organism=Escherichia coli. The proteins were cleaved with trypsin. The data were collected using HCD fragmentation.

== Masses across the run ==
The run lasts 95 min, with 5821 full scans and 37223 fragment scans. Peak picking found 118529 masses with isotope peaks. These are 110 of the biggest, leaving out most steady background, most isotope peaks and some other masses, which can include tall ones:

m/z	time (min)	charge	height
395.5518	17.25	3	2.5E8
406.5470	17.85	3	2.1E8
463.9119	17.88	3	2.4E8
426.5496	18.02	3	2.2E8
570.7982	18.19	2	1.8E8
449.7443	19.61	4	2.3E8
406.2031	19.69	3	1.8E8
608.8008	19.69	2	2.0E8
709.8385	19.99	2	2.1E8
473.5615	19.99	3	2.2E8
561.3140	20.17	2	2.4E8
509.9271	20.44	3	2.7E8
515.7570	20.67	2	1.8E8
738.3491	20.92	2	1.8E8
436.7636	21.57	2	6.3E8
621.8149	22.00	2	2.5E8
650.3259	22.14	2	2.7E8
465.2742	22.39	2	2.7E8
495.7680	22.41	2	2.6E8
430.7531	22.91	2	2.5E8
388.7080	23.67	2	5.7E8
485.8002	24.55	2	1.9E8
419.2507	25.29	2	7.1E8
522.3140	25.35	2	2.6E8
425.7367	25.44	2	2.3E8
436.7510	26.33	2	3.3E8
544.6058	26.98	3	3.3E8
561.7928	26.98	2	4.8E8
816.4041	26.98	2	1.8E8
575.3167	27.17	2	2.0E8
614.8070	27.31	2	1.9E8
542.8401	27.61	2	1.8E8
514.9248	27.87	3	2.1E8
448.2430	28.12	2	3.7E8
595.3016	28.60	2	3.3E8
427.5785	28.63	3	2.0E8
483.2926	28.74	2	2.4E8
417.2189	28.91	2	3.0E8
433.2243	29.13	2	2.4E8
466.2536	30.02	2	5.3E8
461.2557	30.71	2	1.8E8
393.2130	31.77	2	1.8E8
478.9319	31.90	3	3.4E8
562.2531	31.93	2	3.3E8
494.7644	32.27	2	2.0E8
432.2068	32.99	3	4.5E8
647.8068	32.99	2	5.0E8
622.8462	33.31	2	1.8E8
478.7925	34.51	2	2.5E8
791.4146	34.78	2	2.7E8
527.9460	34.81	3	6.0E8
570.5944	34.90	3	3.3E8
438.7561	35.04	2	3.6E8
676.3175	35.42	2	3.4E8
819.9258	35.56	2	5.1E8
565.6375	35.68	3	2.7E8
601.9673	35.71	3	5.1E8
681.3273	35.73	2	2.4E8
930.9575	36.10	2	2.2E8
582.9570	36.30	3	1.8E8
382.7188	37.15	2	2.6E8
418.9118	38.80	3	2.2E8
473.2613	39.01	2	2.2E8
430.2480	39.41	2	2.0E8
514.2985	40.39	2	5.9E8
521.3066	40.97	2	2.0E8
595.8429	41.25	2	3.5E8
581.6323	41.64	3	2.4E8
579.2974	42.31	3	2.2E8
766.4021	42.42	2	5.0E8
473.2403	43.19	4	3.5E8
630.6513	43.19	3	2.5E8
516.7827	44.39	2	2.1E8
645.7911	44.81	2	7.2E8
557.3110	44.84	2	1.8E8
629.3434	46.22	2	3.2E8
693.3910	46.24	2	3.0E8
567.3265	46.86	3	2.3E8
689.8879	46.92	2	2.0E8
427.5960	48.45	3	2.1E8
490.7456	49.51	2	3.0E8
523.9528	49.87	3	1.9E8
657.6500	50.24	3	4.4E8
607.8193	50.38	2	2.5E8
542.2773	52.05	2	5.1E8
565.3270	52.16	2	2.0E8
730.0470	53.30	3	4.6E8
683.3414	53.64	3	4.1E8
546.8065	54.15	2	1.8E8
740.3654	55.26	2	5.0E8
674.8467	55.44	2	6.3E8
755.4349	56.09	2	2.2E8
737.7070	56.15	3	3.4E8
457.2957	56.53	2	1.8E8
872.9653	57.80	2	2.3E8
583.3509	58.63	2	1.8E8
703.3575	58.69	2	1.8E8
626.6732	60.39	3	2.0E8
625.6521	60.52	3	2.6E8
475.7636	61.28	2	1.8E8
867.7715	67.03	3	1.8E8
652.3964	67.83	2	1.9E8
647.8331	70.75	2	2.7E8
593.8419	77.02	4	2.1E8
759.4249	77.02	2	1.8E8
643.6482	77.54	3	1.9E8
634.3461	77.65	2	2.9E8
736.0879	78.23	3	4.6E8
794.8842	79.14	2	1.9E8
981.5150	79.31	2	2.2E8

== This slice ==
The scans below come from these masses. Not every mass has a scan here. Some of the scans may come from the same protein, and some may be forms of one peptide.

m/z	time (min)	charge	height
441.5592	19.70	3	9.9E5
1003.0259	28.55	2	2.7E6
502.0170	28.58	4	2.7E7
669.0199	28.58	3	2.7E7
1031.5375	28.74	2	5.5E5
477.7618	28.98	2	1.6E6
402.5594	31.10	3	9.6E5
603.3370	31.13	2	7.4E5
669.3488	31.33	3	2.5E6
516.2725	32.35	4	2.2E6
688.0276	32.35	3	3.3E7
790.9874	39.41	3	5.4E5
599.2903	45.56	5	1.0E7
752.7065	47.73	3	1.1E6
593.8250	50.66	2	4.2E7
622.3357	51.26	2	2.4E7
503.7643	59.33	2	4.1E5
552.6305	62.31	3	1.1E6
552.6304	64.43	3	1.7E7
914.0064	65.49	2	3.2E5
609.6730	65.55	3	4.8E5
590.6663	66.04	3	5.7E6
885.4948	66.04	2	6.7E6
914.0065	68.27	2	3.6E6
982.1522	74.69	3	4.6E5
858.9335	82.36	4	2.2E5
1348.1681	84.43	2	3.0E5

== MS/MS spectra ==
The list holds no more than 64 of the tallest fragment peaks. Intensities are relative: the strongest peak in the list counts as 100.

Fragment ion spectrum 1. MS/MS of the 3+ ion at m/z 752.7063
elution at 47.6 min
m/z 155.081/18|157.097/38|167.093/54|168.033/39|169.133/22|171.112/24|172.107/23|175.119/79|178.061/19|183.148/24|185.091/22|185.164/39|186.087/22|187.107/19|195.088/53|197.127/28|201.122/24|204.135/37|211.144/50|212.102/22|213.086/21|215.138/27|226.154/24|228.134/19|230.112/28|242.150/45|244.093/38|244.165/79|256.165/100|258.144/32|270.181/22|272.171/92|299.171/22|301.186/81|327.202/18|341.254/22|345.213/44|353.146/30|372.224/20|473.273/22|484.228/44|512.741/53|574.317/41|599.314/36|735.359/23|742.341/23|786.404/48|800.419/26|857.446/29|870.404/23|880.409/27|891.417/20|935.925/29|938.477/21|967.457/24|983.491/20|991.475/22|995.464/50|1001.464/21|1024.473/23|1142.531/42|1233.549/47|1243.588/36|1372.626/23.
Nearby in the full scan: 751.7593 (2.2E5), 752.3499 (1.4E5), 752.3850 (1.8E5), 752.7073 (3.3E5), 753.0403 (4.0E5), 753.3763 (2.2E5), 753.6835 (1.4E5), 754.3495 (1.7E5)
Annotation: -
Peptide call: no confident match

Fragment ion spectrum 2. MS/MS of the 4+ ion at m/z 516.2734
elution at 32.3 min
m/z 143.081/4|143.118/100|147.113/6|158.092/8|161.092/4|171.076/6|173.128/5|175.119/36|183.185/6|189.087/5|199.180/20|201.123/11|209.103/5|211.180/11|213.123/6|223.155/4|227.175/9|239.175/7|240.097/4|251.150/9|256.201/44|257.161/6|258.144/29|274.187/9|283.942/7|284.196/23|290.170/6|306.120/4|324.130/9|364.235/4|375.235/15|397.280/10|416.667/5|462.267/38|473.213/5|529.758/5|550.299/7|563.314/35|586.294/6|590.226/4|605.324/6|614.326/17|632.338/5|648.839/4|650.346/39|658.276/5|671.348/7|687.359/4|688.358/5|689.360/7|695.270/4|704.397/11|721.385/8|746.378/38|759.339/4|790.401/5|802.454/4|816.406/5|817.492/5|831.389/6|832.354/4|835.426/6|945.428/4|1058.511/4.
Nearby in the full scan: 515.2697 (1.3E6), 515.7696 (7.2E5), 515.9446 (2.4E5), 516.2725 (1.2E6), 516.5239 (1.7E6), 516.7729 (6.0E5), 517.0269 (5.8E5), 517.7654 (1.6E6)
Annotation: 175.12 is y1 +R | 274.19 is y2 +V | 375.24 is y3 +T | 462.27 is y4 +S | 563.31 is y5 +T | 650.35 is y6 +S | 721.39 is y7 +A | 835.43 is y8 +N | 284.20 is b2 +(cam)-IL | 397.28 is b3 +I | 550.30 is b9 2+ | 614.33 is b10 2+ +Q | 671.35 is b11 2+ +N | 158.09 is y1-NH3 | 257.16 is y2-NH3 | 632.34 is y6-H2O | 605.32 is b10-H2O 2+ | 143.12 is a1 | 256.20 is a2 | 161.09 is int. ST-CO | 171.08 is int. ST-H2O | 173.13 is int. TV-CO | 189.09 is int. ST | 199.18 is int. LI-CO | 201.12 is int. TV | 209.10 is int. HA | 223.16 is int. LH-CO | 227.18 is int. LI | 251.15 is int. LH | 324.13 is int. HAD | 364.24 is int. ILH
Peptide call: (cam)-ILILHADHEQNASTSTVR - 0.70
Protein: Citrate synthase (gltA, P0ABH7), if the peptide is right

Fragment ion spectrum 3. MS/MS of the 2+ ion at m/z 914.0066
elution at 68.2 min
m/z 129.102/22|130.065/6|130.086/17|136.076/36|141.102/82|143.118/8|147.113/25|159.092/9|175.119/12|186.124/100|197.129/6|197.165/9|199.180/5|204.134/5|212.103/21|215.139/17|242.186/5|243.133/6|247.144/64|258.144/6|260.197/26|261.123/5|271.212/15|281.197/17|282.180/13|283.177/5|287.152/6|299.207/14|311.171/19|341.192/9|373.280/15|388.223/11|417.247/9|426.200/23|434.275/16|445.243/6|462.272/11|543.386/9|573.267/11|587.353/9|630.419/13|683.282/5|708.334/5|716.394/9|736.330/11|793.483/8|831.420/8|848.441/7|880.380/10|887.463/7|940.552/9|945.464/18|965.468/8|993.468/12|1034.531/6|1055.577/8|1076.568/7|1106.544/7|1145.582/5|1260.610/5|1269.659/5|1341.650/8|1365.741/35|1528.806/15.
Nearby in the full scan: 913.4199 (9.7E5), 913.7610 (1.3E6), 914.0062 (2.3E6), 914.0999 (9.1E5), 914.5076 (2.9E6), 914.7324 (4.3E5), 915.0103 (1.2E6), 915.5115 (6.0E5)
Annotation: 147.11 is y1 +K | 260.20 is y2 +L | 373.28 is y3 +I | 543.39 is y5 +GI | 630.42 is y6 +S | 793.48 is y7 +Y | 940.55 is y8 +F | 1055.58 is y9 +D | 1365.74 is y12 +PNV | 1528.81 is y13 +Y | 186.12 is b1 +(cam)-K | 299.21 is b2 +L | 462.27 is b3 +Y | 887.46 is b7 | 1034.53 is b8 +F | 1341.65 is b11 +YSG | 129.10 is y1-H2O | 130.09 is y1-NH3 | 242.19 is y2-H2O | 281.20 is b2-H2O | 282.18 is b2-NH3 | 445.24 is b3-NH3 | 271.21 is a2 | 434.28 is a3 | 212.10 is int. PN | 258.14 is int. SGI | 261.12 is int. YP | 311.17 is int. PNV | 426.20 is int. PNVD | 573.27 is int. PNVDF | 736.33 is int. PNVDFY | 136.08 is Y immonium
Peptide call: (cam)-KLYPNVDFYSGIILK - 0.75; K(cam)LYPNVDFYSGIILK - 0.15
The site of the modification is ambiguous.
Protein: Citrate synthase (gltA, P0ABH7)

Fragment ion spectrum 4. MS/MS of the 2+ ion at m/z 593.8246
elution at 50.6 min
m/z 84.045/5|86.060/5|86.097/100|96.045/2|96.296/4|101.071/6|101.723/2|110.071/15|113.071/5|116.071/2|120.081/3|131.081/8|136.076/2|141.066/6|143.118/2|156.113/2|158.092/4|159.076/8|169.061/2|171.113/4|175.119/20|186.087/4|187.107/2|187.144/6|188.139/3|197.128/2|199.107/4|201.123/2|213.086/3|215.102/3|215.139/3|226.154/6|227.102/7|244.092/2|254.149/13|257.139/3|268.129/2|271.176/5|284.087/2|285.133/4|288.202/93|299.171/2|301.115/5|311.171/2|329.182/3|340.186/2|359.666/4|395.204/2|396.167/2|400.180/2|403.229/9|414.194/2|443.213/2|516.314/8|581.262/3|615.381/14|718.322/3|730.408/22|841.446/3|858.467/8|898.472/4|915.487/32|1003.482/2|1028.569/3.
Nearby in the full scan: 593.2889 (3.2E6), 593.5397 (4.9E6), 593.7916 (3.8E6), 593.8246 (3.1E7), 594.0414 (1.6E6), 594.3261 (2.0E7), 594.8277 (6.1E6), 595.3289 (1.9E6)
Annotation: 175.12 is y1 +R | 288.20 is y2 +I | 403.23 is y3 +D | 516.31 is y4 +I | 615.38 is y5 +V | 730.41 is y6 +D | 858.47 is y7 +Q | 915.49 is y8 +G | 1028.57 is y9 +L | 159.08 is b2 +GT | 329.18 is b4 +LG | 158.09 is y1-NH3 | 271.18 is y2-NH3 | 841.45 is y7-NH3 | 141.07 is b2-H2O | 254.15 is b3-H2O | 311.17 is b4-H2O | 131.08 is a2 | 143.12 is int. LG-CO | 171.11 is int. LG | 186.09 is int. GQ | 187.11 is int. DV-CO | 187.14 is int. TL-CO | 197.13 is int. TL-H2O | 215.10 is int. DV | 215.14 is int. TL | 244.09 is int. QD | 299.17 is int. LGQ | 301.12 is int. GQD | 400.18 is int. GQDV | 443.21 is int. DVID | 84.05 is Q-NH3 immonium | 86.10 is L/I immonium | 101.07 is Q immonium
Peptide call: GTLGQDVIDIR - 0.99
Protein: Citrate synthase (gltA, P0ABH7)

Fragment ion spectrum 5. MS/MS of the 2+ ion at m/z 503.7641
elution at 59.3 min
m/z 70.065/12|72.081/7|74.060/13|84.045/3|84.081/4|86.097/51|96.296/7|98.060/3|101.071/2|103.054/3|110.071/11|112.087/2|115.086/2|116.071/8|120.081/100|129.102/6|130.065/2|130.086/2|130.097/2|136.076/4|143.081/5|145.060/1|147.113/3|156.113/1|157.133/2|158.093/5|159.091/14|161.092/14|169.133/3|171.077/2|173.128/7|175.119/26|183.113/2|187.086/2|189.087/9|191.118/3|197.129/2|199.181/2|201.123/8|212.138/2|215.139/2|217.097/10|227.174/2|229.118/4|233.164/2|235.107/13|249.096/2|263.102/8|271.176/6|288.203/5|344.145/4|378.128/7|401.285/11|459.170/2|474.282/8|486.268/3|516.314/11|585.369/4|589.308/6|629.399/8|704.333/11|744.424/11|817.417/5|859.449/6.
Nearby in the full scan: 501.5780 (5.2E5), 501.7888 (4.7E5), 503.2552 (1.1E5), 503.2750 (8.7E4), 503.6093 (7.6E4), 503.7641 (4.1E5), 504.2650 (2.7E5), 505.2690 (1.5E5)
Annotation: 175.12 is y1 +R | 288.20 is y2 +L | 401.29 is y3 +L | 516.31 is y4 +D | 629.40 is y5 +I | 744.42 is y6 +D | 859.45 is y7 +D | 263.10 is b2 +FD | 378.13 is b3 +D | 158.09 is y1-NH3 | 271.18 is y2-NH3 | 235.11 is a2 | 199.18 is int. LL-CO | 201.12 is int. DI-CO | 227.17 is int. LL | 229.12 is int. DI | 344.15 is int. DDI | 459.17 is int. DDID | 86.10 is L/I immonium | 112.09 is R-NH3 immonium | 120.08 is F immonium
Peptide call: FDDIDLLR - 0.99
Protein: Peptide transport system ATP-binding protein SapD (sapD, P0AAH6)

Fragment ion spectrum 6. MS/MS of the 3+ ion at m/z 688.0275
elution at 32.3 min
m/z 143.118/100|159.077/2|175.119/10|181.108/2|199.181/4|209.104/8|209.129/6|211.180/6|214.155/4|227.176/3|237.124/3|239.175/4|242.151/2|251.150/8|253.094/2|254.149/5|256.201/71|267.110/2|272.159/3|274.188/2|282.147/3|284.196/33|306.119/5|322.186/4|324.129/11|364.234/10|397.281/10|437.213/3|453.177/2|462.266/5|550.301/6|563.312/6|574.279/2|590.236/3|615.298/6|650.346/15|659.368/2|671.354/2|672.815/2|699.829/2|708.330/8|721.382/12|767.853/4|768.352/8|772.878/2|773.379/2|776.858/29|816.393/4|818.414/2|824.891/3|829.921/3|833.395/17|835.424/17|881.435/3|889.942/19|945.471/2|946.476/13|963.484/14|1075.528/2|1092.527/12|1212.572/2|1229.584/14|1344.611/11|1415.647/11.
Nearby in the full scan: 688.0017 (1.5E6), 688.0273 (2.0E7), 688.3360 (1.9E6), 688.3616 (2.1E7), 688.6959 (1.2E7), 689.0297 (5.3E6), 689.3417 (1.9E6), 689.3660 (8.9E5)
Annotation: 175.12 is y1 +R | 274.19 is y2 +V | 462.27 is y4 +ST | 563.31 is y5 +T | 650.35 is y6 +S | 721.38 is y7 +A | 835.42 is y8 +N | 963.48 is y9 +Q | 1092.53 is y10 +E | 1229.58 is y11 +H | 615.30 is y11 2+ | 1344.61 is y12 +D | 672.82 is y12 2+ | 1415.65 is y13 +A | 708.33 is y13 2+ | 776.86 is y14 2+ +H | 833.40 is y15 2+ +L | 889.94 is y16 2+ +I | 946.48 is y17 2+ +L | 284.20 is b2 +(cam)-IL | 397.28 is b3 +I | 550.30 is b9 2+ | 671.35 is b11 2+ +QN | 945.47 is y9-H2O | 767.85 is y14-H2O 2+ | 768.35 is y14-NH3 2+ | 824.89 is y15-NH3 2+ | 881.44 is y16-NH3 2+ | 143.12 is a1 | 256.20 is a2 | 159.08 is int. AS | 181.11 is int. HA-CO | 199.18 is int. LI-CO | 209.10 is int. HA | 227.18 is int. LI | 251.15 is int. LH | 253.09 is int. DH | 267.11 is int. HE | 322.19 is int. LHA | 324.13 is int. HAD | 364.23 is int. ILH | 437.21 is int. LHAD
Peptide call: (cam)-ILILHADHEQNASTSTVR - 0.65
Protein: Citrate synthase (gltA, P0ABH7), if the peptide is right

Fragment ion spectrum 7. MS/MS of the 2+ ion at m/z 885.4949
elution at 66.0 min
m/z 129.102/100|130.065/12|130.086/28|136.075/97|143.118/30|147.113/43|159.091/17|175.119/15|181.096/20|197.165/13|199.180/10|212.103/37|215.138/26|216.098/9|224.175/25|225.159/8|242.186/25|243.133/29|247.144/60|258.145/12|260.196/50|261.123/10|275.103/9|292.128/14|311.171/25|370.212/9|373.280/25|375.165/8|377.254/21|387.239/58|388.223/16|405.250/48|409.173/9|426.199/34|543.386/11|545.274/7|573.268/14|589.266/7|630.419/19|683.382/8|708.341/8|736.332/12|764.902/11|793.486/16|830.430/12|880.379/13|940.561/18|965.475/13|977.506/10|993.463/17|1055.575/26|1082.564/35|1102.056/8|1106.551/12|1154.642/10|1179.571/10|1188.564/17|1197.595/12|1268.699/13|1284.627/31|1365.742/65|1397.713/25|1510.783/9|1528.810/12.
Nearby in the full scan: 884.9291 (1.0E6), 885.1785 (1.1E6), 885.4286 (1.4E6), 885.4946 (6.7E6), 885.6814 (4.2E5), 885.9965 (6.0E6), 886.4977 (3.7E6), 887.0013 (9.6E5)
Annotation: 147.11 is y1 +K | 260.20 is y2 +L | 373.28 is y3 +I | 543.39 is y5 +GI | 630.42 is y6 +S | 793.49 is y7 +Y | 940.56 is y8 +F | 1055.58 is y9 +D | 1154.64 is y10 +V | 1268.70 is y11 +N | 1365.74 is y12 +P | 683.38 is y12 2+ | 1528.81 is y13 +Y | 764.90 is y13 2+ | 242.19 is b2 +KL | 405.25 is b3 +Y | 830.43 is b7 | 977.51 is b8 +F | 1284.63 is b11 +YSG | 1397.71 is b12 +I | 1510.78 is b13 +I | 129.10 is y1-H2O | 130.09 is y1-NH3 | 224.18 is b2-H2O | 225.16 is b2-NH3 | 387.24 is b3-H2O | 388.22 is b3-NH3 | 377.25 is a3 | 212.10 is int. PN | 258.15 is int. SGI | 261.12 is int. YP | 311.17 is int. PNV | 375.17 is int. YPN | 426.20 is int. PNVD | 573.27 is int. PNVDF | 736.33 is int. PNVDFY | 136.08 is Y immonium
Peptide call: KLYPNVDFYSGIILK - 0.99
Protein: Citrate synthase (gltA, P0ABH7)

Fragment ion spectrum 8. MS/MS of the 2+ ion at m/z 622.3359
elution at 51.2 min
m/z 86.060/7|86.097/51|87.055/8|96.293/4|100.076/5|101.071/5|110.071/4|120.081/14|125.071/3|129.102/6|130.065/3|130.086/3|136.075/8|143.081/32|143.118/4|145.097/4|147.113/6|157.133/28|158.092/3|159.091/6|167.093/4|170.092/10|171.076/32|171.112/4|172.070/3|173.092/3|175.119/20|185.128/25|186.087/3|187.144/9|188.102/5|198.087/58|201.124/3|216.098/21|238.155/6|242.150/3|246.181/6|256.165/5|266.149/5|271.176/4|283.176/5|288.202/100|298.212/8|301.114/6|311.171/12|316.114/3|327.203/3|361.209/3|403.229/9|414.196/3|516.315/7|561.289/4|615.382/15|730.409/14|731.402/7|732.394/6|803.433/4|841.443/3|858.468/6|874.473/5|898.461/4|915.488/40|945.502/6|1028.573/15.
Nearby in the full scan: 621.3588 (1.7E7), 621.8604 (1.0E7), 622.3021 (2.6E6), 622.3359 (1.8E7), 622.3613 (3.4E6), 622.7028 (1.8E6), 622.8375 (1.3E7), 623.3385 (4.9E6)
Compared with scan 4, this peptide measures about 57.02 Da heavier. Recurring here: scan 4's y2, y3, y4, y5, y6, y7, y8 and y9. Moved by the same mass: that scan's b2 to 216.10.
Annotation: 175.12 is y1 +R | 288.20 is y2 +I | 403.23 is y3 +D | 516.32 is y4 +I | 615.38 is y5 +V | 730.41 is y6 +D | 858.47 is y7 +Q | 915.49 is y8 +G | 1028.57 is y9 +L | 216.10 is b2 +(cam)-GT | 841.44 is b8 | 158.09 is y1-NH3 | 271.18 is y2-NH3 | 898.46 is y8-NH3 | 198.09 is b2-H2O | 311.17 is b3-H2O | 87.06 is a1 | 188.10 is a2 | 143.12 is int. LG-CO | 171.11 is int. LG | 186.09 is int. GQ | 301.11 is int. GQD | 414.20 is int. LGQD | 86.10 is L/I immonium | 101.07 is Q immonium
Peptide call: (cam)-GTLGQDVIDIR - 0.70
Protein: Citrate synthase (gltA, P0ABH7), if the peptide is right

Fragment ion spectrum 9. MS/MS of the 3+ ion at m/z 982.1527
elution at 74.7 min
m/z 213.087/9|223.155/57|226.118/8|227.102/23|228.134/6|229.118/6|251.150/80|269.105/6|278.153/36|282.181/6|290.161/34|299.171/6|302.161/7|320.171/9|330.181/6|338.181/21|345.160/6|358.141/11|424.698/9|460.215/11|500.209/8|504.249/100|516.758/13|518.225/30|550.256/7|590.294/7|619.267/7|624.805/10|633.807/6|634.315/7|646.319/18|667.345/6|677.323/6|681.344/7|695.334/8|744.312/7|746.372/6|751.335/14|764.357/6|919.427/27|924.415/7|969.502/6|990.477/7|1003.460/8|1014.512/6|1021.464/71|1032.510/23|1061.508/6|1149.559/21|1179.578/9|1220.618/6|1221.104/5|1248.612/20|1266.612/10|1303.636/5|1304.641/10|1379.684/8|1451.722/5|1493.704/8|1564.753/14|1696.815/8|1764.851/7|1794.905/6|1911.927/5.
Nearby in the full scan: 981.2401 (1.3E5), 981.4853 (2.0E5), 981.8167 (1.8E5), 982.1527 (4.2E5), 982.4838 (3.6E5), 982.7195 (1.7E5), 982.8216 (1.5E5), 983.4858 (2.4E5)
Annotation: 278.15 is y2 +MK | 504.25 is y4 +PE | 619.27 is y5 +D | 924.42 is y8 +GTF | 1021.46 is y9 +P | 1149.56 is y10 +K | 1248.61 is y11 +V | 1493.70 is y13 +NM | 1764.85 is y16 +SLA | 1911.93 is y17 +F | 1303.64 is y25 2+ | 251.15 is b2 +HL | 338.18 is b3 +S | 550.26 is b5 +PD | 751.34 is b8 +GSG | 424.70 is b9 2+ +P | 919.43 is b10 +A | 460.22 is b10 2+ | 1032.51 is b11 +L | 516.76 is b11 2+ | 1179.58 is b12 +F | 590.29 is b12 2+ | 1266.61 is b13 +S | 633.81 is b13 2+ | 1379.68 is b14 +L | 1564.75 is b16 +AN | 1003.46 is y9-H2O | 320.17 is b3-H2O | 1014.51 is b11-H2O | 624.81 is b13-H2O 2+ | 681.34 is b14-H2O 2+ | 223.16 is a2 | 213.09 is int. PD | 226.12 is int. GPA | 227.10 is int. PE | 282.18 is int. PAL | 299.17 is int. LAN | 345.16 is int. NMV | 358.14 is int. PEM | 518.23 is int. PGTFD
Peptide call: HLSPDGSGPALFSLANMVKPGTFDPEMK isolated at M+1 - 0.99
Protein: Cell division protein ZipA (zipA, Q8X492)

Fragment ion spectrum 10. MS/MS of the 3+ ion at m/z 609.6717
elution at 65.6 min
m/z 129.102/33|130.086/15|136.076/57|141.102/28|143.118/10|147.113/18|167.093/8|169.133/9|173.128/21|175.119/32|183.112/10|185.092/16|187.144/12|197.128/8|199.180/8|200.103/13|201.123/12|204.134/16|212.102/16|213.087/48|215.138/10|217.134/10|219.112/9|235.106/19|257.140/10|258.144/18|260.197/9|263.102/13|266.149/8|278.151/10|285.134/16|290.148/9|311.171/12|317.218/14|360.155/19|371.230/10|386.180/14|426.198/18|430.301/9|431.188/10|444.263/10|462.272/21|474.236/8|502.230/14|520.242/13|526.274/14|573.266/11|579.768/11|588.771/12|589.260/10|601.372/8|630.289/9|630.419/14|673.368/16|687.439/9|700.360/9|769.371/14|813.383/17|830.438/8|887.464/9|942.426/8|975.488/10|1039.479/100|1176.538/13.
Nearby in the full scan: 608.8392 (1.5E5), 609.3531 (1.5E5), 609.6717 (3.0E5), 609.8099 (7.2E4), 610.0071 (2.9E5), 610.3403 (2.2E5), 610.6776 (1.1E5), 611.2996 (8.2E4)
Annotation: 147.11 is y1 +K | 260.20 is y2 +L | 187.14 is y3 2+ +I | 630.42 is y6 +SGI | 462.27 is b3 +(cam)-KLY | 673.37 is b5 +PN | 887.46 is b7 +VD | 129.10 is y1-H2O | 130.09 is y1-NH3 | 141.10 is b2-H2O 2+ | 444.26 is b3-H2O | 258.14 is int. SGI | 311.17 is int. PNV | 371.23 is int. SGII | 426.20 is int. PNVD | 474.24 is int. YPNV | 573.27 is int. PNVDF | 136.08 is Y immonium
Peptide call: (cam)-KLYPNVDFYSGIILK - 0.45; K(cam)LYPNVDFYSGIILK - 0.10
The site of the modification is ambiguous.
Protein: Citrate synthase (gltA, P0ABH7), if the peptide is right

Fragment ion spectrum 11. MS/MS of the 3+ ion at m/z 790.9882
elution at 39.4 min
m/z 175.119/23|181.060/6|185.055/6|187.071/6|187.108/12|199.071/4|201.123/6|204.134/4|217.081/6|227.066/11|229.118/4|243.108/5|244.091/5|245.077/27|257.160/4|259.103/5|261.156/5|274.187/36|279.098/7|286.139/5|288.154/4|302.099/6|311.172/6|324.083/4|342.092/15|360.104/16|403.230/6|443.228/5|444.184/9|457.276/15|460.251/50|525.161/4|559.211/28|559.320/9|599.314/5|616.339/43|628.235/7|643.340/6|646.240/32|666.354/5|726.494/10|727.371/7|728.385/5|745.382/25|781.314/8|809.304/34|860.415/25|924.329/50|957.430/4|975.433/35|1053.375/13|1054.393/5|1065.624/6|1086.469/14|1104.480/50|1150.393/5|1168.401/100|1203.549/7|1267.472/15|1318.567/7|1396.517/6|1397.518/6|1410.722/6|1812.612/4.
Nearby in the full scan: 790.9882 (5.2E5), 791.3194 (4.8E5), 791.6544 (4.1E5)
Annotation: 175.12 is y1 +R | 274.19 is y2 +V | 403.23 is y3 +E | 460.25 is y4 +G | 559.32 is y5 +V | 616.34 is y6 +G | 745.38 is y7 +E | 860.42 is y8 +D | 975.43 is y9 +D | 1104.48 is y10 +E | 1203.55 is y11 +V | 1318.57 is y12 +D | 444.18 is b3 +(cam)-RDD | 559.21 is b4 +D | 646.24 is b5 +S | 809.30 is b6 +Y | 924.33 is b7 +D | 1053.38 is b8 +E | 1168.40 is b9 +D | 1267.47 is b10 +V | 1396.52 is b11 +E | 1812.61 is b15 | 257.16 is y2-NH3 | 443.23 is y4-NH3 | 599.31 is y6-NH3 | 727.37 is y7-H2O | 957.43 is y9-H2O | 1086.47 is y10-H2O | 628.24 is b5-H2O | 1150.39 is b9-H2O | 781.31 is a6 | 187.07 is int. EG | 201.12 is int. VE-CO | 217.08 is int. DE-CO | 227.07 is int. DE-H2O | 229.12 is int. VE | 245.08 is int. DE | 279.10 is int. YD | 286.14 is int. EGV | 302.10 is int. DEG | 342.09 is int. DED-H2O | 360.10 is int. DED | 1397.52 is b11 isotope
Peptide call: (cam)-RDDDSYDEDVEDDEGVGEVR - 0.70
Protein: Cell division protein ZipA (zipA, Q8X492), if the peptide is right

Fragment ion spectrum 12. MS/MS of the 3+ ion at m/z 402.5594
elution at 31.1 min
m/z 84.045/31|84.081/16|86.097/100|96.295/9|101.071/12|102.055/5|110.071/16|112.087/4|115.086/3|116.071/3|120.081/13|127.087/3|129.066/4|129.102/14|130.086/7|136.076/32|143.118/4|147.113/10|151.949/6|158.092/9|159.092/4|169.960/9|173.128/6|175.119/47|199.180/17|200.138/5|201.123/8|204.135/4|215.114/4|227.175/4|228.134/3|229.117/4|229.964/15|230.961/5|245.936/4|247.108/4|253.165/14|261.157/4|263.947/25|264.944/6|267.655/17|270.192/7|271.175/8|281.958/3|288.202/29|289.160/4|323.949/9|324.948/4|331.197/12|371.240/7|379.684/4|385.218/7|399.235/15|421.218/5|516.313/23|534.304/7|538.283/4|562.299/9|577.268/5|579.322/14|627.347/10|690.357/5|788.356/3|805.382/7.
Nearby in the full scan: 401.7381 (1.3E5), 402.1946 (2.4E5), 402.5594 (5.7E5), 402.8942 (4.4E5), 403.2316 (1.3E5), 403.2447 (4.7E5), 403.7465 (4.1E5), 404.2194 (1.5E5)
Annotation: 175.12 is y1 +R | 288.20 is y2 +I | 516.31 is y4 +DI | 270.19 is b2 +LR | 399.24 is b3 +E | 562.30 is b4 +Y | 690.36 is b5 +Q | 805.38 is b6 +D | 158.09 is y1-NH3 | 271.18 is y2-NH3 | 627.35 is y5-NH3 | 538.28 is y8-NH3 2+ | 253.17 is b2-NH3 | 127.09 is b2-NH3 2+ | 788.36 is b6-NH3 | 371.24 is a3 | 534.30 is a4 | 199.18 is int. II-CO | 201.12 is int. DI-CO | 227.18 is int. II | 229.12 is int. DI | 577.27 is int. REYQ | 84.05 is E-H2O immonium | 86.10 is L/I immonium | 101.07 is Q immonium | 102.06 is E immonium | 112.09 is R-NH3 immonium | 136.08 is Y immonium
Peptide call: LREYQDIIR - 0.99
Protein: Cell division protein ZipA (zipA, Q8X492)

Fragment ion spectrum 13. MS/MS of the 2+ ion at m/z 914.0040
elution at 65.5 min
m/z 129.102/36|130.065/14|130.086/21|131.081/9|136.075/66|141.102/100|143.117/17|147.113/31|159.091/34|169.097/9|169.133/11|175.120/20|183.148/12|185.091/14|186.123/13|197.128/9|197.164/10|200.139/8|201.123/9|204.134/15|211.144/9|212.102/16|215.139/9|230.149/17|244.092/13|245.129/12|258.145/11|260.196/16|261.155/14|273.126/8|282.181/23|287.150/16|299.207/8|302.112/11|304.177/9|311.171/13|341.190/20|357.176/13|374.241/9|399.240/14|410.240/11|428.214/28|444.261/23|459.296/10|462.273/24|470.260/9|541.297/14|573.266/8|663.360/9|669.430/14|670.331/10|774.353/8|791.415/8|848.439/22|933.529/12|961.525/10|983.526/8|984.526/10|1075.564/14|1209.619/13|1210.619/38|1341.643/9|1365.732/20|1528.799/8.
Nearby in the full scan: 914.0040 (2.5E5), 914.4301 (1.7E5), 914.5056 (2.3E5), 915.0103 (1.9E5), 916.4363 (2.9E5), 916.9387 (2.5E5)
Annotation: 147.11 is y1 +K | 260.20 is y2 +L | 1365.73 is y12 | 1528.80 is y13 +Y | 299.21 is b2 +K(cam)L | 462.27 is b3 +Y | 1341.64 is b11 | 129.10 is y1-H2O | 130.09 is y1-NH3 | 282.18 is b2-NH3 | 444.26 is b3-H2O | 258.15 is int. SGI | 311.17 is int. PNV | 573.27 is int. PNVDF | 136.08 is Y immonium
Peptide call: K(cam)LYPNVDFYSGIILK - 0.20; (cam)-KLYPNVDFYSGIILK - 0.20
The site of the modification is ambiguous.
Protein: Citrate synthase (gltA, P0ABH7), if the peptide is right

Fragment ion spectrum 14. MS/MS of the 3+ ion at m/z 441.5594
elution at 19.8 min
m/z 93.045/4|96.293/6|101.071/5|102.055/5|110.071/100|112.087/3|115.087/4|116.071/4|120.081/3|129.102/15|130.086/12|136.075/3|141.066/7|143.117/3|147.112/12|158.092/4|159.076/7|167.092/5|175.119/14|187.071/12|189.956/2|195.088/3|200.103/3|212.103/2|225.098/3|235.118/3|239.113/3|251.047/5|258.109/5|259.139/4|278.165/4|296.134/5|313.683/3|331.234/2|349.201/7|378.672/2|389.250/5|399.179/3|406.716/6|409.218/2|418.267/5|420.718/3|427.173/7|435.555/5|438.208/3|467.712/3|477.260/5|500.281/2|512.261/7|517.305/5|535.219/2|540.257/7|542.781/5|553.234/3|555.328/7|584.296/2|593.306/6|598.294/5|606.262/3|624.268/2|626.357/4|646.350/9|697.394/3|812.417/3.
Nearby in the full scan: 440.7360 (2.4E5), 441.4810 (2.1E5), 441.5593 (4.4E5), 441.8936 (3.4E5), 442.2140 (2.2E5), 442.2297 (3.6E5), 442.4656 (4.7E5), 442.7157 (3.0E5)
Annotation: 175.12 is y1 +R | 389.25 is y3 +IT | 517.31 is y4 +Q | 646.35 is y5 +E | 420.72 is y6 2+ +H(cam) | 477.26 is y7 2+ +I | 542.78 is y8 2+ +M | 593.31 is y9 2+ +T | 239.11 is b2 +HT | 467.71 is b7 2+ | 158.09 is y1-NH3 | 259.14 is y2-NH3 | 500.28 is y4-NH3 | 584.30 is y9-H2O 2+ | 435.56 is parent-H2O 3+ | 258.11 is int. EQ | 540.26 is int. TMIH(cam) | 101.07 is Q immonium | 102.06 is E immonium | 110.07 is H immonium | 112.09 is R-NH3 immonium
Peptide call: HTMIH(cam)EQITR - 0.45; HTM(cam)IHEQITR - 0.20; (cam)-HTMIHEQITR - 0.05
The site of the modification is ambiguous.
Protein: Citrate synthase (gltA, P0ABH7), if the peptide is right

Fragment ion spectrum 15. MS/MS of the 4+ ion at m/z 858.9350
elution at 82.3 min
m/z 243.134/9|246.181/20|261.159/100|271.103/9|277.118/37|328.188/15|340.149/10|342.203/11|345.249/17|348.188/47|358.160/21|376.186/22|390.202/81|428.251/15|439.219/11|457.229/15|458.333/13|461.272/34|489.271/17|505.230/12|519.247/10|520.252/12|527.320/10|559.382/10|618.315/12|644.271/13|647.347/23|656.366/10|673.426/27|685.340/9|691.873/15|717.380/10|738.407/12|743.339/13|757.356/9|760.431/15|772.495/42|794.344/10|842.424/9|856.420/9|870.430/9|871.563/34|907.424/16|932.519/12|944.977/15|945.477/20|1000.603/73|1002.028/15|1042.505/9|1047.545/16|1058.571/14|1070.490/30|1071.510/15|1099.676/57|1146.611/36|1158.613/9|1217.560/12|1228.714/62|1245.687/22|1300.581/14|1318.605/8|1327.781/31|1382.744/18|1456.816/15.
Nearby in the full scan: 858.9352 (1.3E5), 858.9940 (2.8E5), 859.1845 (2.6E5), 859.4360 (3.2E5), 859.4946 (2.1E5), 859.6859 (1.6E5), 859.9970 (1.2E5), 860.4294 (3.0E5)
Annotation: 261.16 is y3 +GGK | 348.19 is y4 +S | 461.27 is y5 +L | 647.35 is y6 +W | 760.43 is y7 +L | 932.52 is y9 +TA | 1047.55 is y10 +D | 1146.61 is y11 +V | 1245.69 is y12 +V | 1382.74 is y13 +H | 691.87 is y13 2+ | 944.98 is y17 2+ | 794.34 is b8 | 907.42 is b9 +L | 1070.49 is b10 +Y | 1217.56 is b11 +F | 1318.61 is b12 +T | 271.10 is b3-H2O | 1300.58 is b12-H2O | 342.20 is int. LLD | 457.23 is int. LLDD | 945.48 is y17 2+ isotope
Peptide call: SNSVGPHDLYFTLLDDYLHVVDTALWLSGGK - 0.99
Protein: Putative oxidoreductase YceM (yceM, P75931)

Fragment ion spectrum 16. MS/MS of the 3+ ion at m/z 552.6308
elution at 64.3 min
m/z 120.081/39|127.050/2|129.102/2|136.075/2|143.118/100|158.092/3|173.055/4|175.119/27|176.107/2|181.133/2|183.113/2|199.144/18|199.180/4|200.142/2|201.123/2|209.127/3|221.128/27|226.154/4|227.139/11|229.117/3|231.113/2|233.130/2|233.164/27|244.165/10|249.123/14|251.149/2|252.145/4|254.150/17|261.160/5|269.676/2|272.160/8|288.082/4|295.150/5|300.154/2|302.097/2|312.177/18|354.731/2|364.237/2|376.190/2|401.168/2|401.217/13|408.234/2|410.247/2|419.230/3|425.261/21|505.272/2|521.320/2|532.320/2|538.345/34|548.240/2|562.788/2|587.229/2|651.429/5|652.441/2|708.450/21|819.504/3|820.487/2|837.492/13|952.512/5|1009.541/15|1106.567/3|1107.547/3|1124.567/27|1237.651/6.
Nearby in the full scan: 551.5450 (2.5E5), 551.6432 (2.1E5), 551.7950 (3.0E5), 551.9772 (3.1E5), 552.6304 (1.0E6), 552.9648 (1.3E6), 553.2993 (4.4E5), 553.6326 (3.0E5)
Annotation: 175.12 is y1 +R | 312.18 is y2 +H | 425.26 is y3 +L | 538.35 is y4 +L | 269.68 is y4 2+ | 651.43 is y5 +I | 708.45 is y6 +G | 354.73 is y6 2+ | 837.49 is y7 +E | 952.51 is y8 +D | 1009.54 is y9 +G | 505.27 is y9 2+ | 1124.57 is y10 +D | 562.79 is y10 2+ | 1237.65 is y11 +I | 272.16 is b2 +(cam)-IT | 419.23 is b3 +F | 158.09 is y1-NH3 | 295.15 is y2-NH3 | 408.23 is y3-NH3 | 521.32 is y4-NH3 | 261.16 is y4-NH3 2+ | 410.25 is y7-H2O 2+ | 1106.57 is y10-H2O | 1107.55 is y10-NH3 | 254.15 is b2-H2O | 401.22 is b3-H2O | 143.12 is a1 | 244.17 is a2 | 173.06 is int. DG | 201.12 is int. ID-CO | 221.13 is int. TF-CO | 229.12 is int. ID | 231.11 is int. TF-H2O | 249.12 is int. TF | 251.15 is int. LH | 288.08 is int. DGD | 300.15 is int. EGI | 302.10 is int. GDE | 364.24 is int. LLH | 401.17 is int. IDGD | 120.08 is F immonium
Peptide call: (cam)-ITFIDGDEGILLHR - 0.70
Protein: Citrate synthase (gltA, P0ABH7), if the peptide is right

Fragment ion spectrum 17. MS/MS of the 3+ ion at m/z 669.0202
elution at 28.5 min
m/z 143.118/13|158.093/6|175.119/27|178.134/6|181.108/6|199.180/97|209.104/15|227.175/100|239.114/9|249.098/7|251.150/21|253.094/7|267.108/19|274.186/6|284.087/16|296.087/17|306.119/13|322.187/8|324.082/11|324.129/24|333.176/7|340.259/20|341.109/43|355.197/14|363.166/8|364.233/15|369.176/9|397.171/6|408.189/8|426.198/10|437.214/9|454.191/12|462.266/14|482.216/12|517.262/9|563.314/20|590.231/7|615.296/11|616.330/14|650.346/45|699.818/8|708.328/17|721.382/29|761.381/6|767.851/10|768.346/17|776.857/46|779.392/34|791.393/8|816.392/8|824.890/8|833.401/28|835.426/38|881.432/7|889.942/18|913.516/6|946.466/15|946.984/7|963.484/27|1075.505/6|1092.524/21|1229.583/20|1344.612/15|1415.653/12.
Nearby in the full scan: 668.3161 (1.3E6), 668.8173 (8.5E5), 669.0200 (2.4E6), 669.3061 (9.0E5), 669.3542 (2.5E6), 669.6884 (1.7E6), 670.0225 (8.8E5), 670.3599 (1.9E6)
Annotation: 175.12 is y1 +R | 274.19 is y2 +V | 462.27 is y4 +ST | 563.31 is y5 +T | 650.35 is y6 +S | 721.38 is y7 +A | 835.43 is y8 +N | 963.48 is y9 +Q | 1092.52 is y10 +E | 1229.58 is y11 +H | 615.30 is y11 2+ | 1344.61 is y12 +D | 1415.65 is y13 +A | 708.33 is y13 2+ | 776.86 is y14 2+ +H | 833.40 is y15 2+ +L | 889.94 is y16 2+ +I | 227.18 is b2 +IL | 340.26 is b3 +I | 913.52 is b8 | 158.09 is y1-NH3 | 1075.51 is y10-NH3 | 699.82 is y13-NH3 2+ | 767.85 is y14-H2O 2+ | 768.35 is y14-NH3 2+ | 824.89 is y15-NH3 2+ | 881.43 is y16-NH3 2+ | 199.18 is a2 | 181.11 is int. HA-CO | 209.10 is int. HA | 239.11 is int. HE-CO | 249.10 is int. HE-H2O | 251.15 is int. LH | 253.09 is int. DH | 267.11 is int. HE | 322.19 is int. LHA | 324.13 is int. HAD | 364.23 is int. ILH | 437.21 is int. LHAD
Peptide call: ILILHADHEQNASTSTVR - 0.99
Protein: Citrate synthase (gltA, P0ABH7)

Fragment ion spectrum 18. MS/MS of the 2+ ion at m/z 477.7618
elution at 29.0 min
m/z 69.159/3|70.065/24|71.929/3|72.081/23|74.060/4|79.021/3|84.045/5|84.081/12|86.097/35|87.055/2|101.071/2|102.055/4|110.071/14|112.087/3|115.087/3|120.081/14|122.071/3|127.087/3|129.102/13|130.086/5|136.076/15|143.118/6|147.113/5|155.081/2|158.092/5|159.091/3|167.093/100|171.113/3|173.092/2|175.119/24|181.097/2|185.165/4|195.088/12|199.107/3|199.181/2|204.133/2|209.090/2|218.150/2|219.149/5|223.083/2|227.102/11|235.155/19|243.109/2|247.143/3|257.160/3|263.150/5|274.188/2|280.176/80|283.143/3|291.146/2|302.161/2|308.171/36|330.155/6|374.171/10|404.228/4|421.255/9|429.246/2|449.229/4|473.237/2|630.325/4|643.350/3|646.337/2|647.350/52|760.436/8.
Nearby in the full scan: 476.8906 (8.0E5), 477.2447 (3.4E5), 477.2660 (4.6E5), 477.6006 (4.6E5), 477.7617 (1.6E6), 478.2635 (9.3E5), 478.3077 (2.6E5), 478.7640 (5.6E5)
Annotation: 175.12 is y1 +R | 274.19 is y2 +V | 421.26 is y3 +F | 647.35 is y5 +PE | 760.44 is y6 +I | 195.09 is b1 +(cam)-H | 308.17 is b2 +I | 158.09 is y1-NH3 | 257.16 is y2-NH3 | 404.23 is y3-NH3 | 630.33 is y5-NH3 | 167.09 is a1 | 280.18 is a2 | 199.11 is int. PE-CO | 209.09 is int. PE-H2O | 219.15 is int. FV-CO | 227.10 is int. PE | 247.14 is int. FV | 374.17 is int. PEF | 473.24 is int. PEFV | 70.07 is P immonium | 72.08 is V immonium | 84.05 is E-H2O immonium | 86.10 is L/I immonium | 102.06 is E immonium | 110.07 is H immonium | 112.09 is R-NH3 immonium | 120.08 is F immonium
Peptide call: (cam)-HIPEFVR - 0.55; H(cam)IPEFVR - 0.35
The site of the modification is ambiguous.
Protein: Citrate synthase (gltA, P0ABH7)

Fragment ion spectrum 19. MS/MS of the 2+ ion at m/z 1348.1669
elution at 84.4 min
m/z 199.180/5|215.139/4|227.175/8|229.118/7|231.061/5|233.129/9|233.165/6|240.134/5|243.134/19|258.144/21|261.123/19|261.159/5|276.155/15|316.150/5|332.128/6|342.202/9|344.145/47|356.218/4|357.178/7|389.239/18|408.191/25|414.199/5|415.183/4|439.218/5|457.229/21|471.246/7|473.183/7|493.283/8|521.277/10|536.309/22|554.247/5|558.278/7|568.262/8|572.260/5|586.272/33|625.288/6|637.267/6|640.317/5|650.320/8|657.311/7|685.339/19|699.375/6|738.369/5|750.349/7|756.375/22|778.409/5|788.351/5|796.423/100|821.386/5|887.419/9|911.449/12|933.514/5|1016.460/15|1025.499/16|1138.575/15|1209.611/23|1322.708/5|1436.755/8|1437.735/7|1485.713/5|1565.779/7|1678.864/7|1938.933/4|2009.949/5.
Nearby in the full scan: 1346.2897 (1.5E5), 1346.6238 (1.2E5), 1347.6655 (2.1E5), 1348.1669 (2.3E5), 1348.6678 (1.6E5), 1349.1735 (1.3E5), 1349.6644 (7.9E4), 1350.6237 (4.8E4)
Annotation: 276.16 is y2 +EK | 389.24 is y3 +I | 536.31 is y4 +F | 699.38 is y5 +Y | 796.42 is y6 +P | 911.45 is y7 +D | 1025.50 is y8 +N | 1138.58 is y9 +L | 1209.61 is y10 +A | 1322.71 is y11 +I | 1436.76 is y12 +N | 1565.78 is y13 +E | 1678.86 is y14 +L | 1938.93 is y16 +ME | 231.06 is b2 +DD | 344.15 is b3 +L | 457.23 is b4 +L | 586.27 is b5 +E | 685.34 is b6 +V | 756.38 is b7 +A | 887.42 is b8 +M | 1016.46 is b9 +E | 1485.71 is b13 | 258.14 is y2-H2O | 778.41 is y6-H2O | 439.22 is b4-H2O | 568.26 is b5-H2O | 738.37 is b7-H2O | 316.15 is a3 | 558.28 is a5 | 199.18 is int. LL-CO | 215.14 is int. LE-CO | 227.18 is int. LL | 229.12 is int. DL | 233.13 is int. PY-CO | 233.17 is int. FI-CO | 243.13 is int. LE | 261.12 is int. PY | 261.16 is int. FI | 332.13 is int. AME | 342.20 is int. DLL | 356.22 is int. LLE | 357.18 is int. LEN | 408.19 is int. PYF | 414.20 is int. ALND | 471.25 is int. DLLE | 521.28 is int. PYFI | 650.32 is int. PYFIE
Peptide call: DDLLEVAMELENIALNDPYFIEK isolated at M+1 - 0.99
Protein: Citrate synthase (gltA, P0ABH7)

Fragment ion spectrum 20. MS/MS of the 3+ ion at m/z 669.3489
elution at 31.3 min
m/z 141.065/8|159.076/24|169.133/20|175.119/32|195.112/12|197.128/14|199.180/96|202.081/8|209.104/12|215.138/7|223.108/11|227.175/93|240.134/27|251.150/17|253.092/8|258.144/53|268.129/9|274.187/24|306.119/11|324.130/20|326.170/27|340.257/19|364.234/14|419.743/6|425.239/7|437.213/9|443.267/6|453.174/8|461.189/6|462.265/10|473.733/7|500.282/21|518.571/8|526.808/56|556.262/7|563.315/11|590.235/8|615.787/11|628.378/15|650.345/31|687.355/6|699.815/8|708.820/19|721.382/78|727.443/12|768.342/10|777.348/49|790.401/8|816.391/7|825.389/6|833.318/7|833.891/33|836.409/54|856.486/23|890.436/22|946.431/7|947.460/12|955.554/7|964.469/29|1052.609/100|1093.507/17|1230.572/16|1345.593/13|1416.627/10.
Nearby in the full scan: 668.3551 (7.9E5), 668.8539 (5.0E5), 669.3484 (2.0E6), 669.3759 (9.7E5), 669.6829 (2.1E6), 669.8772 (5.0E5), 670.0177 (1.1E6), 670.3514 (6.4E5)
Relative to scan 17, the neutral mass is about 0.99 Da heavier. The peaks in common include scan 17's b2, b3, y1, y2, y4, y5, y6 and y7. Moved by the same mass, divided by the ion's charge: that scan's y8 to 836.41, y9 to 964.47, y10 to 1093.51, y11 to 1230.57, y11 2+ to 615.79.
Annotation: 175.12 is y1 +R | 274.19 is y2 +V | 462.27 is y4 +ST | 563.32 is y5 +T | 650.35 is y6 +S | 721.38 is y7 +A | 836.41 is y8 +N(deam) | 964.47 is y9 +Q | 1093.51 is y10 +E | 1230.57 is y11 +H | 615.79 is y11 2+ | 1345.59 is y12 +D | 1416.63 is y13 +A | 708.82 is y13 2+ | 777.35 is y14 2+ +H | 833.89 is y15 2+ +L | 556.26 is y15 3+ | 890.44 is y16 2+ +I | 227.18 is b2 +IL | 340.26 is b3 +I | 473.73 is y9-H2O 2+ | 699.82 is y13-H2O 2+ | 768.34 is y14-H2O 2+ | 199.18 is a2 | 141.07 is int. AS-H2O | 159.08 is int. AS | 209.10 is int. HA | 251.15 is int. LH | 253.09 is int. DH | 324.13 is int. HAD | 364.23 is int. ILH | 437.21 is int. LHAD | 453.17 is int. ADHE | 461.19 is int. HADH
Peptide call: ILILHADHEQN(deam)ASTSTVR - 0.99
Protein: Citrate synthase (gltA, P0ABH7)

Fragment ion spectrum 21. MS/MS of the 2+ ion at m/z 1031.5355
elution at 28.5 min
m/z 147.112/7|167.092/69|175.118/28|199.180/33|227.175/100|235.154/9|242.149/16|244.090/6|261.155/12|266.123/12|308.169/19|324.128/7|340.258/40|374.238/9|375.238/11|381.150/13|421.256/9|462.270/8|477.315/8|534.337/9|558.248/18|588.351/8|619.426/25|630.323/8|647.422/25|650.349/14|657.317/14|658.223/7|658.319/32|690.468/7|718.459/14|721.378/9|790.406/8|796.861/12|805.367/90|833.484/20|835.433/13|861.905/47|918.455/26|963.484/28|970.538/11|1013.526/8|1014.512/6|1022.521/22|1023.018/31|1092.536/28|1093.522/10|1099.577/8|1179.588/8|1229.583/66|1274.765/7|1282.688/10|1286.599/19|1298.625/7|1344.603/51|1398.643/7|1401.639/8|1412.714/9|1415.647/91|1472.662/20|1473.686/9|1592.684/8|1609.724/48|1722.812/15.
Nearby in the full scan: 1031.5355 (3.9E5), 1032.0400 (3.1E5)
Relative to scan 17, the neutral mass is about 57.02 Da heavier. Recurring here: that scan's y6, y7, y8, y9, y10, y11, y12 and y13. Moved by the same mass, divided by the ion's charge: scan 17's b8 to 970.54, y14 2+ to 805.37, y15 2+ to 861.91, y16 2+ to 918.46.
Annotation: 175.12 is y1 +R | 375.24 is y3 +TV | 462.27 is y4 +S | 650.35 is y6 +ST | 721.38 is y7 +A | 835.43 is y8 +N | 963.48 is y9 +Q | 1092.54 is y10 +E | 1229.58 is y11 +H | 1344.60 is y12 +D | 1415.65 is y13 +A | 1609.72 is y14 +H(cam) | 805.37 is y14 2+ | 1722.81 is y15 +L | 861.91 is y15 2+ | 918.46 is y16 2+ +I | 227.18 is b2 +IL | 340.26 is b3 +I | 647.42 is b5 +LH(cam) | 718.46 is b6 +A | 833.48 is b7 +D | 970.54 is b8 +H | 1099.58 is b9 +E | 1412.71 is b12 +QNA | 1398.64 is y13-NH3 | 1592.68 is y14-NH3 | 796.86 is y14-NH3 2+ | 199.18 is a2 | 619.43 is a5 | 690.47 is a6 | 1022.52 is parent-H2O 2+ | 1023.02 is parent-NH3 2+ | 266.12 is int. H(cam)A | 308.17 is int. LH(cam) | 324.13 is int. ADH | 381.15 is int. H(cam)AD | 421.26 is int. ILH(cam) | 534.34 is int. LILH(cam)
Peptide call: ILILH(cam)ADHEQNASTSTVR - 0.90
Protein: Citrate synthase (gltA, P0ABH7)

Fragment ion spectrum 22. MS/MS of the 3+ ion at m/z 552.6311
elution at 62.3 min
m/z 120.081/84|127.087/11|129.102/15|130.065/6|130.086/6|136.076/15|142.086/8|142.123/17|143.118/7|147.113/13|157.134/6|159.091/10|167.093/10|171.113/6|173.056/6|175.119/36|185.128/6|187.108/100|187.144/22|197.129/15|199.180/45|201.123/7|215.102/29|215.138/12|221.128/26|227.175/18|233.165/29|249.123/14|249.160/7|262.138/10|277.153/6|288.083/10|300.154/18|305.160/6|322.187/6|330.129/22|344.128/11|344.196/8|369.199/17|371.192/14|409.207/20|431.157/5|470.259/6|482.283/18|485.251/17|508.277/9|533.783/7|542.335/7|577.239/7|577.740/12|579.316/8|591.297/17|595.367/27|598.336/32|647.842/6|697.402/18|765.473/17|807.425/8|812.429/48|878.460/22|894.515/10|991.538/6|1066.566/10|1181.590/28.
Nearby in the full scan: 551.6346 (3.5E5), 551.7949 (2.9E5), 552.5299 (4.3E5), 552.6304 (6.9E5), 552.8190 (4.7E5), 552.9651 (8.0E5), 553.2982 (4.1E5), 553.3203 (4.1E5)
Annotation: 175.12 is y1 +R | 369.20 is y2 +H(cam) | 482.28 is y3 +L | 595.37 is y4 +L | 765.47 is y6 +GI | 894.52 is y7 +E | 1066.57 is y9 +GD | 533.78 is y9 2+ | 1181.59 is y10 +D | 591.30 is y10 2+ | 647.84 is y11 2+ +I | 215.14 is b2 +IT | 991.54 is y8-H2O | 197.13 is b2-H2O | 344.20 is b3-H2O | 187.14 is a2 | 288.08 is int. DGD | 300.15 is int. EGI | 120.08 is F immonium
Peptide call: ITFIDGDEGILLH(cam)R - 0.90
Protein: Citrate synthase (gltA, P0ABH7)

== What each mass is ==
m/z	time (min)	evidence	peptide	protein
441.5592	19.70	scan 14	HTMIH(cam)EQITR (only a guess)	gltA, if the peptide is right
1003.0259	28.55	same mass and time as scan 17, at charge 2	ILILHADHEQNASTSTVR	gltA
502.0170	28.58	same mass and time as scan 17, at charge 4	ILILHADHEQNASTSTVR	gltA
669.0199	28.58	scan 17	ILILHADHEQNASTSTVR	gltA
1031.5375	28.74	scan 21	ILILH(cam)ADHEQNASTSTVR	gltA
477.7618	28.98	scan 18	(cam)-HIPEFVR (site uncertain)	gltA
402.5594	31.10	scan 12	LREYQDIIR	zipA
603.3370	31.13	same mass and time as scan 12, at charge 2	LREYQDIIR	zipA
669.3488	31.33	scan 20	ILILHADHEQN(deam)ASTSTVR	gltA
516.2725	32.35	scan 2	(cam)-ILILHADHEQNASTSTVR (uncertain)	gltA, if the peptide is right
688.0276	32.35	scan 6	(cam)-ILILHADHEQNASTSTVR (uncertain)	gltA, if the peptide is right
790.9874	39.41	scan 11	(cam)-RDDDSYDEDVEDDEGVGEVR (uncertain)	zipA, if the peptide is right
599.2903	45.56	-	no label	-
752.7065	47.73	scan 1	no label	-
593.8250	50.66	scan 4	GTLGQDVIDIR	gltA
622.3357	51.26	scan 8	(cam)-GTLGQDVIDIR (uncertain)	gltA, if the peptide is right
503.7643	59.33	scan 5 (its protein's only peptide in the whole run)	FDDIDLLR	sapD (rests on one peptide)
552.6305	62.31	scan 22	ITFIDGDEGILLH(cam)R	gltA
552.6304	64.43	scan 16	(cam)-ITFIDGDEGILLHR (uncertain)	gltA, if the peptide is right
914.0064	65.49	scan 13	K(cam)LYPNVDFYSGIILK (only a guess)	gltA, if the peptide is right
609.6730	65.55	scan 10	(cam)-KLYPNVDFYSGIILK (only a guess)	gltA, if the peptide is right
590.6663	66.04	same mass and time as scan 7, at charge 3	KLYPNVDFYSGIILK	gltA
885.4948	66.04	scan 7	KLYPNVDFYSGIILK	gltA
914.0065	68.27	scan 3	(cam)-KLYPNVDFYSGIILK (site uncertain)	gltA
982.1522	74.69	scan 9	HLSPDGSGPALFSLANMVKPGTFDPEMK isolated at M+1	zipA
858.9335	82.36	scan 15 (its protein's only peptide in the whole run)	SNSVGPHDLYFTLLDDYLHVVDTALWLSGGK	yceM (rests on one peptide)
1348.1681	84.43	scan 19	DDLLEVAMELENIALNDPYFIEK isolated at M+1	gltA

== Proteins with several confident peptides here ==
- Scans 3, 4, 7, 17, 18, 19, 20, 21 and 22: 6 peptides of Citrate synthase (gltA, P0ABH7). These scans cover residues 23-33, 57-70, 223-240, 284-290 and 334-371 of its 427 residues. Scans 2, 6, 8, 10, 13, 14 and 16 may belong here too.
- Scans 9 and 12: 2 peptides of Cell division protein ZipA (zipA, Q8X492). These scans cover residues 232-259 and 313-321 of its 328 residues. Scan 11 may belong here too.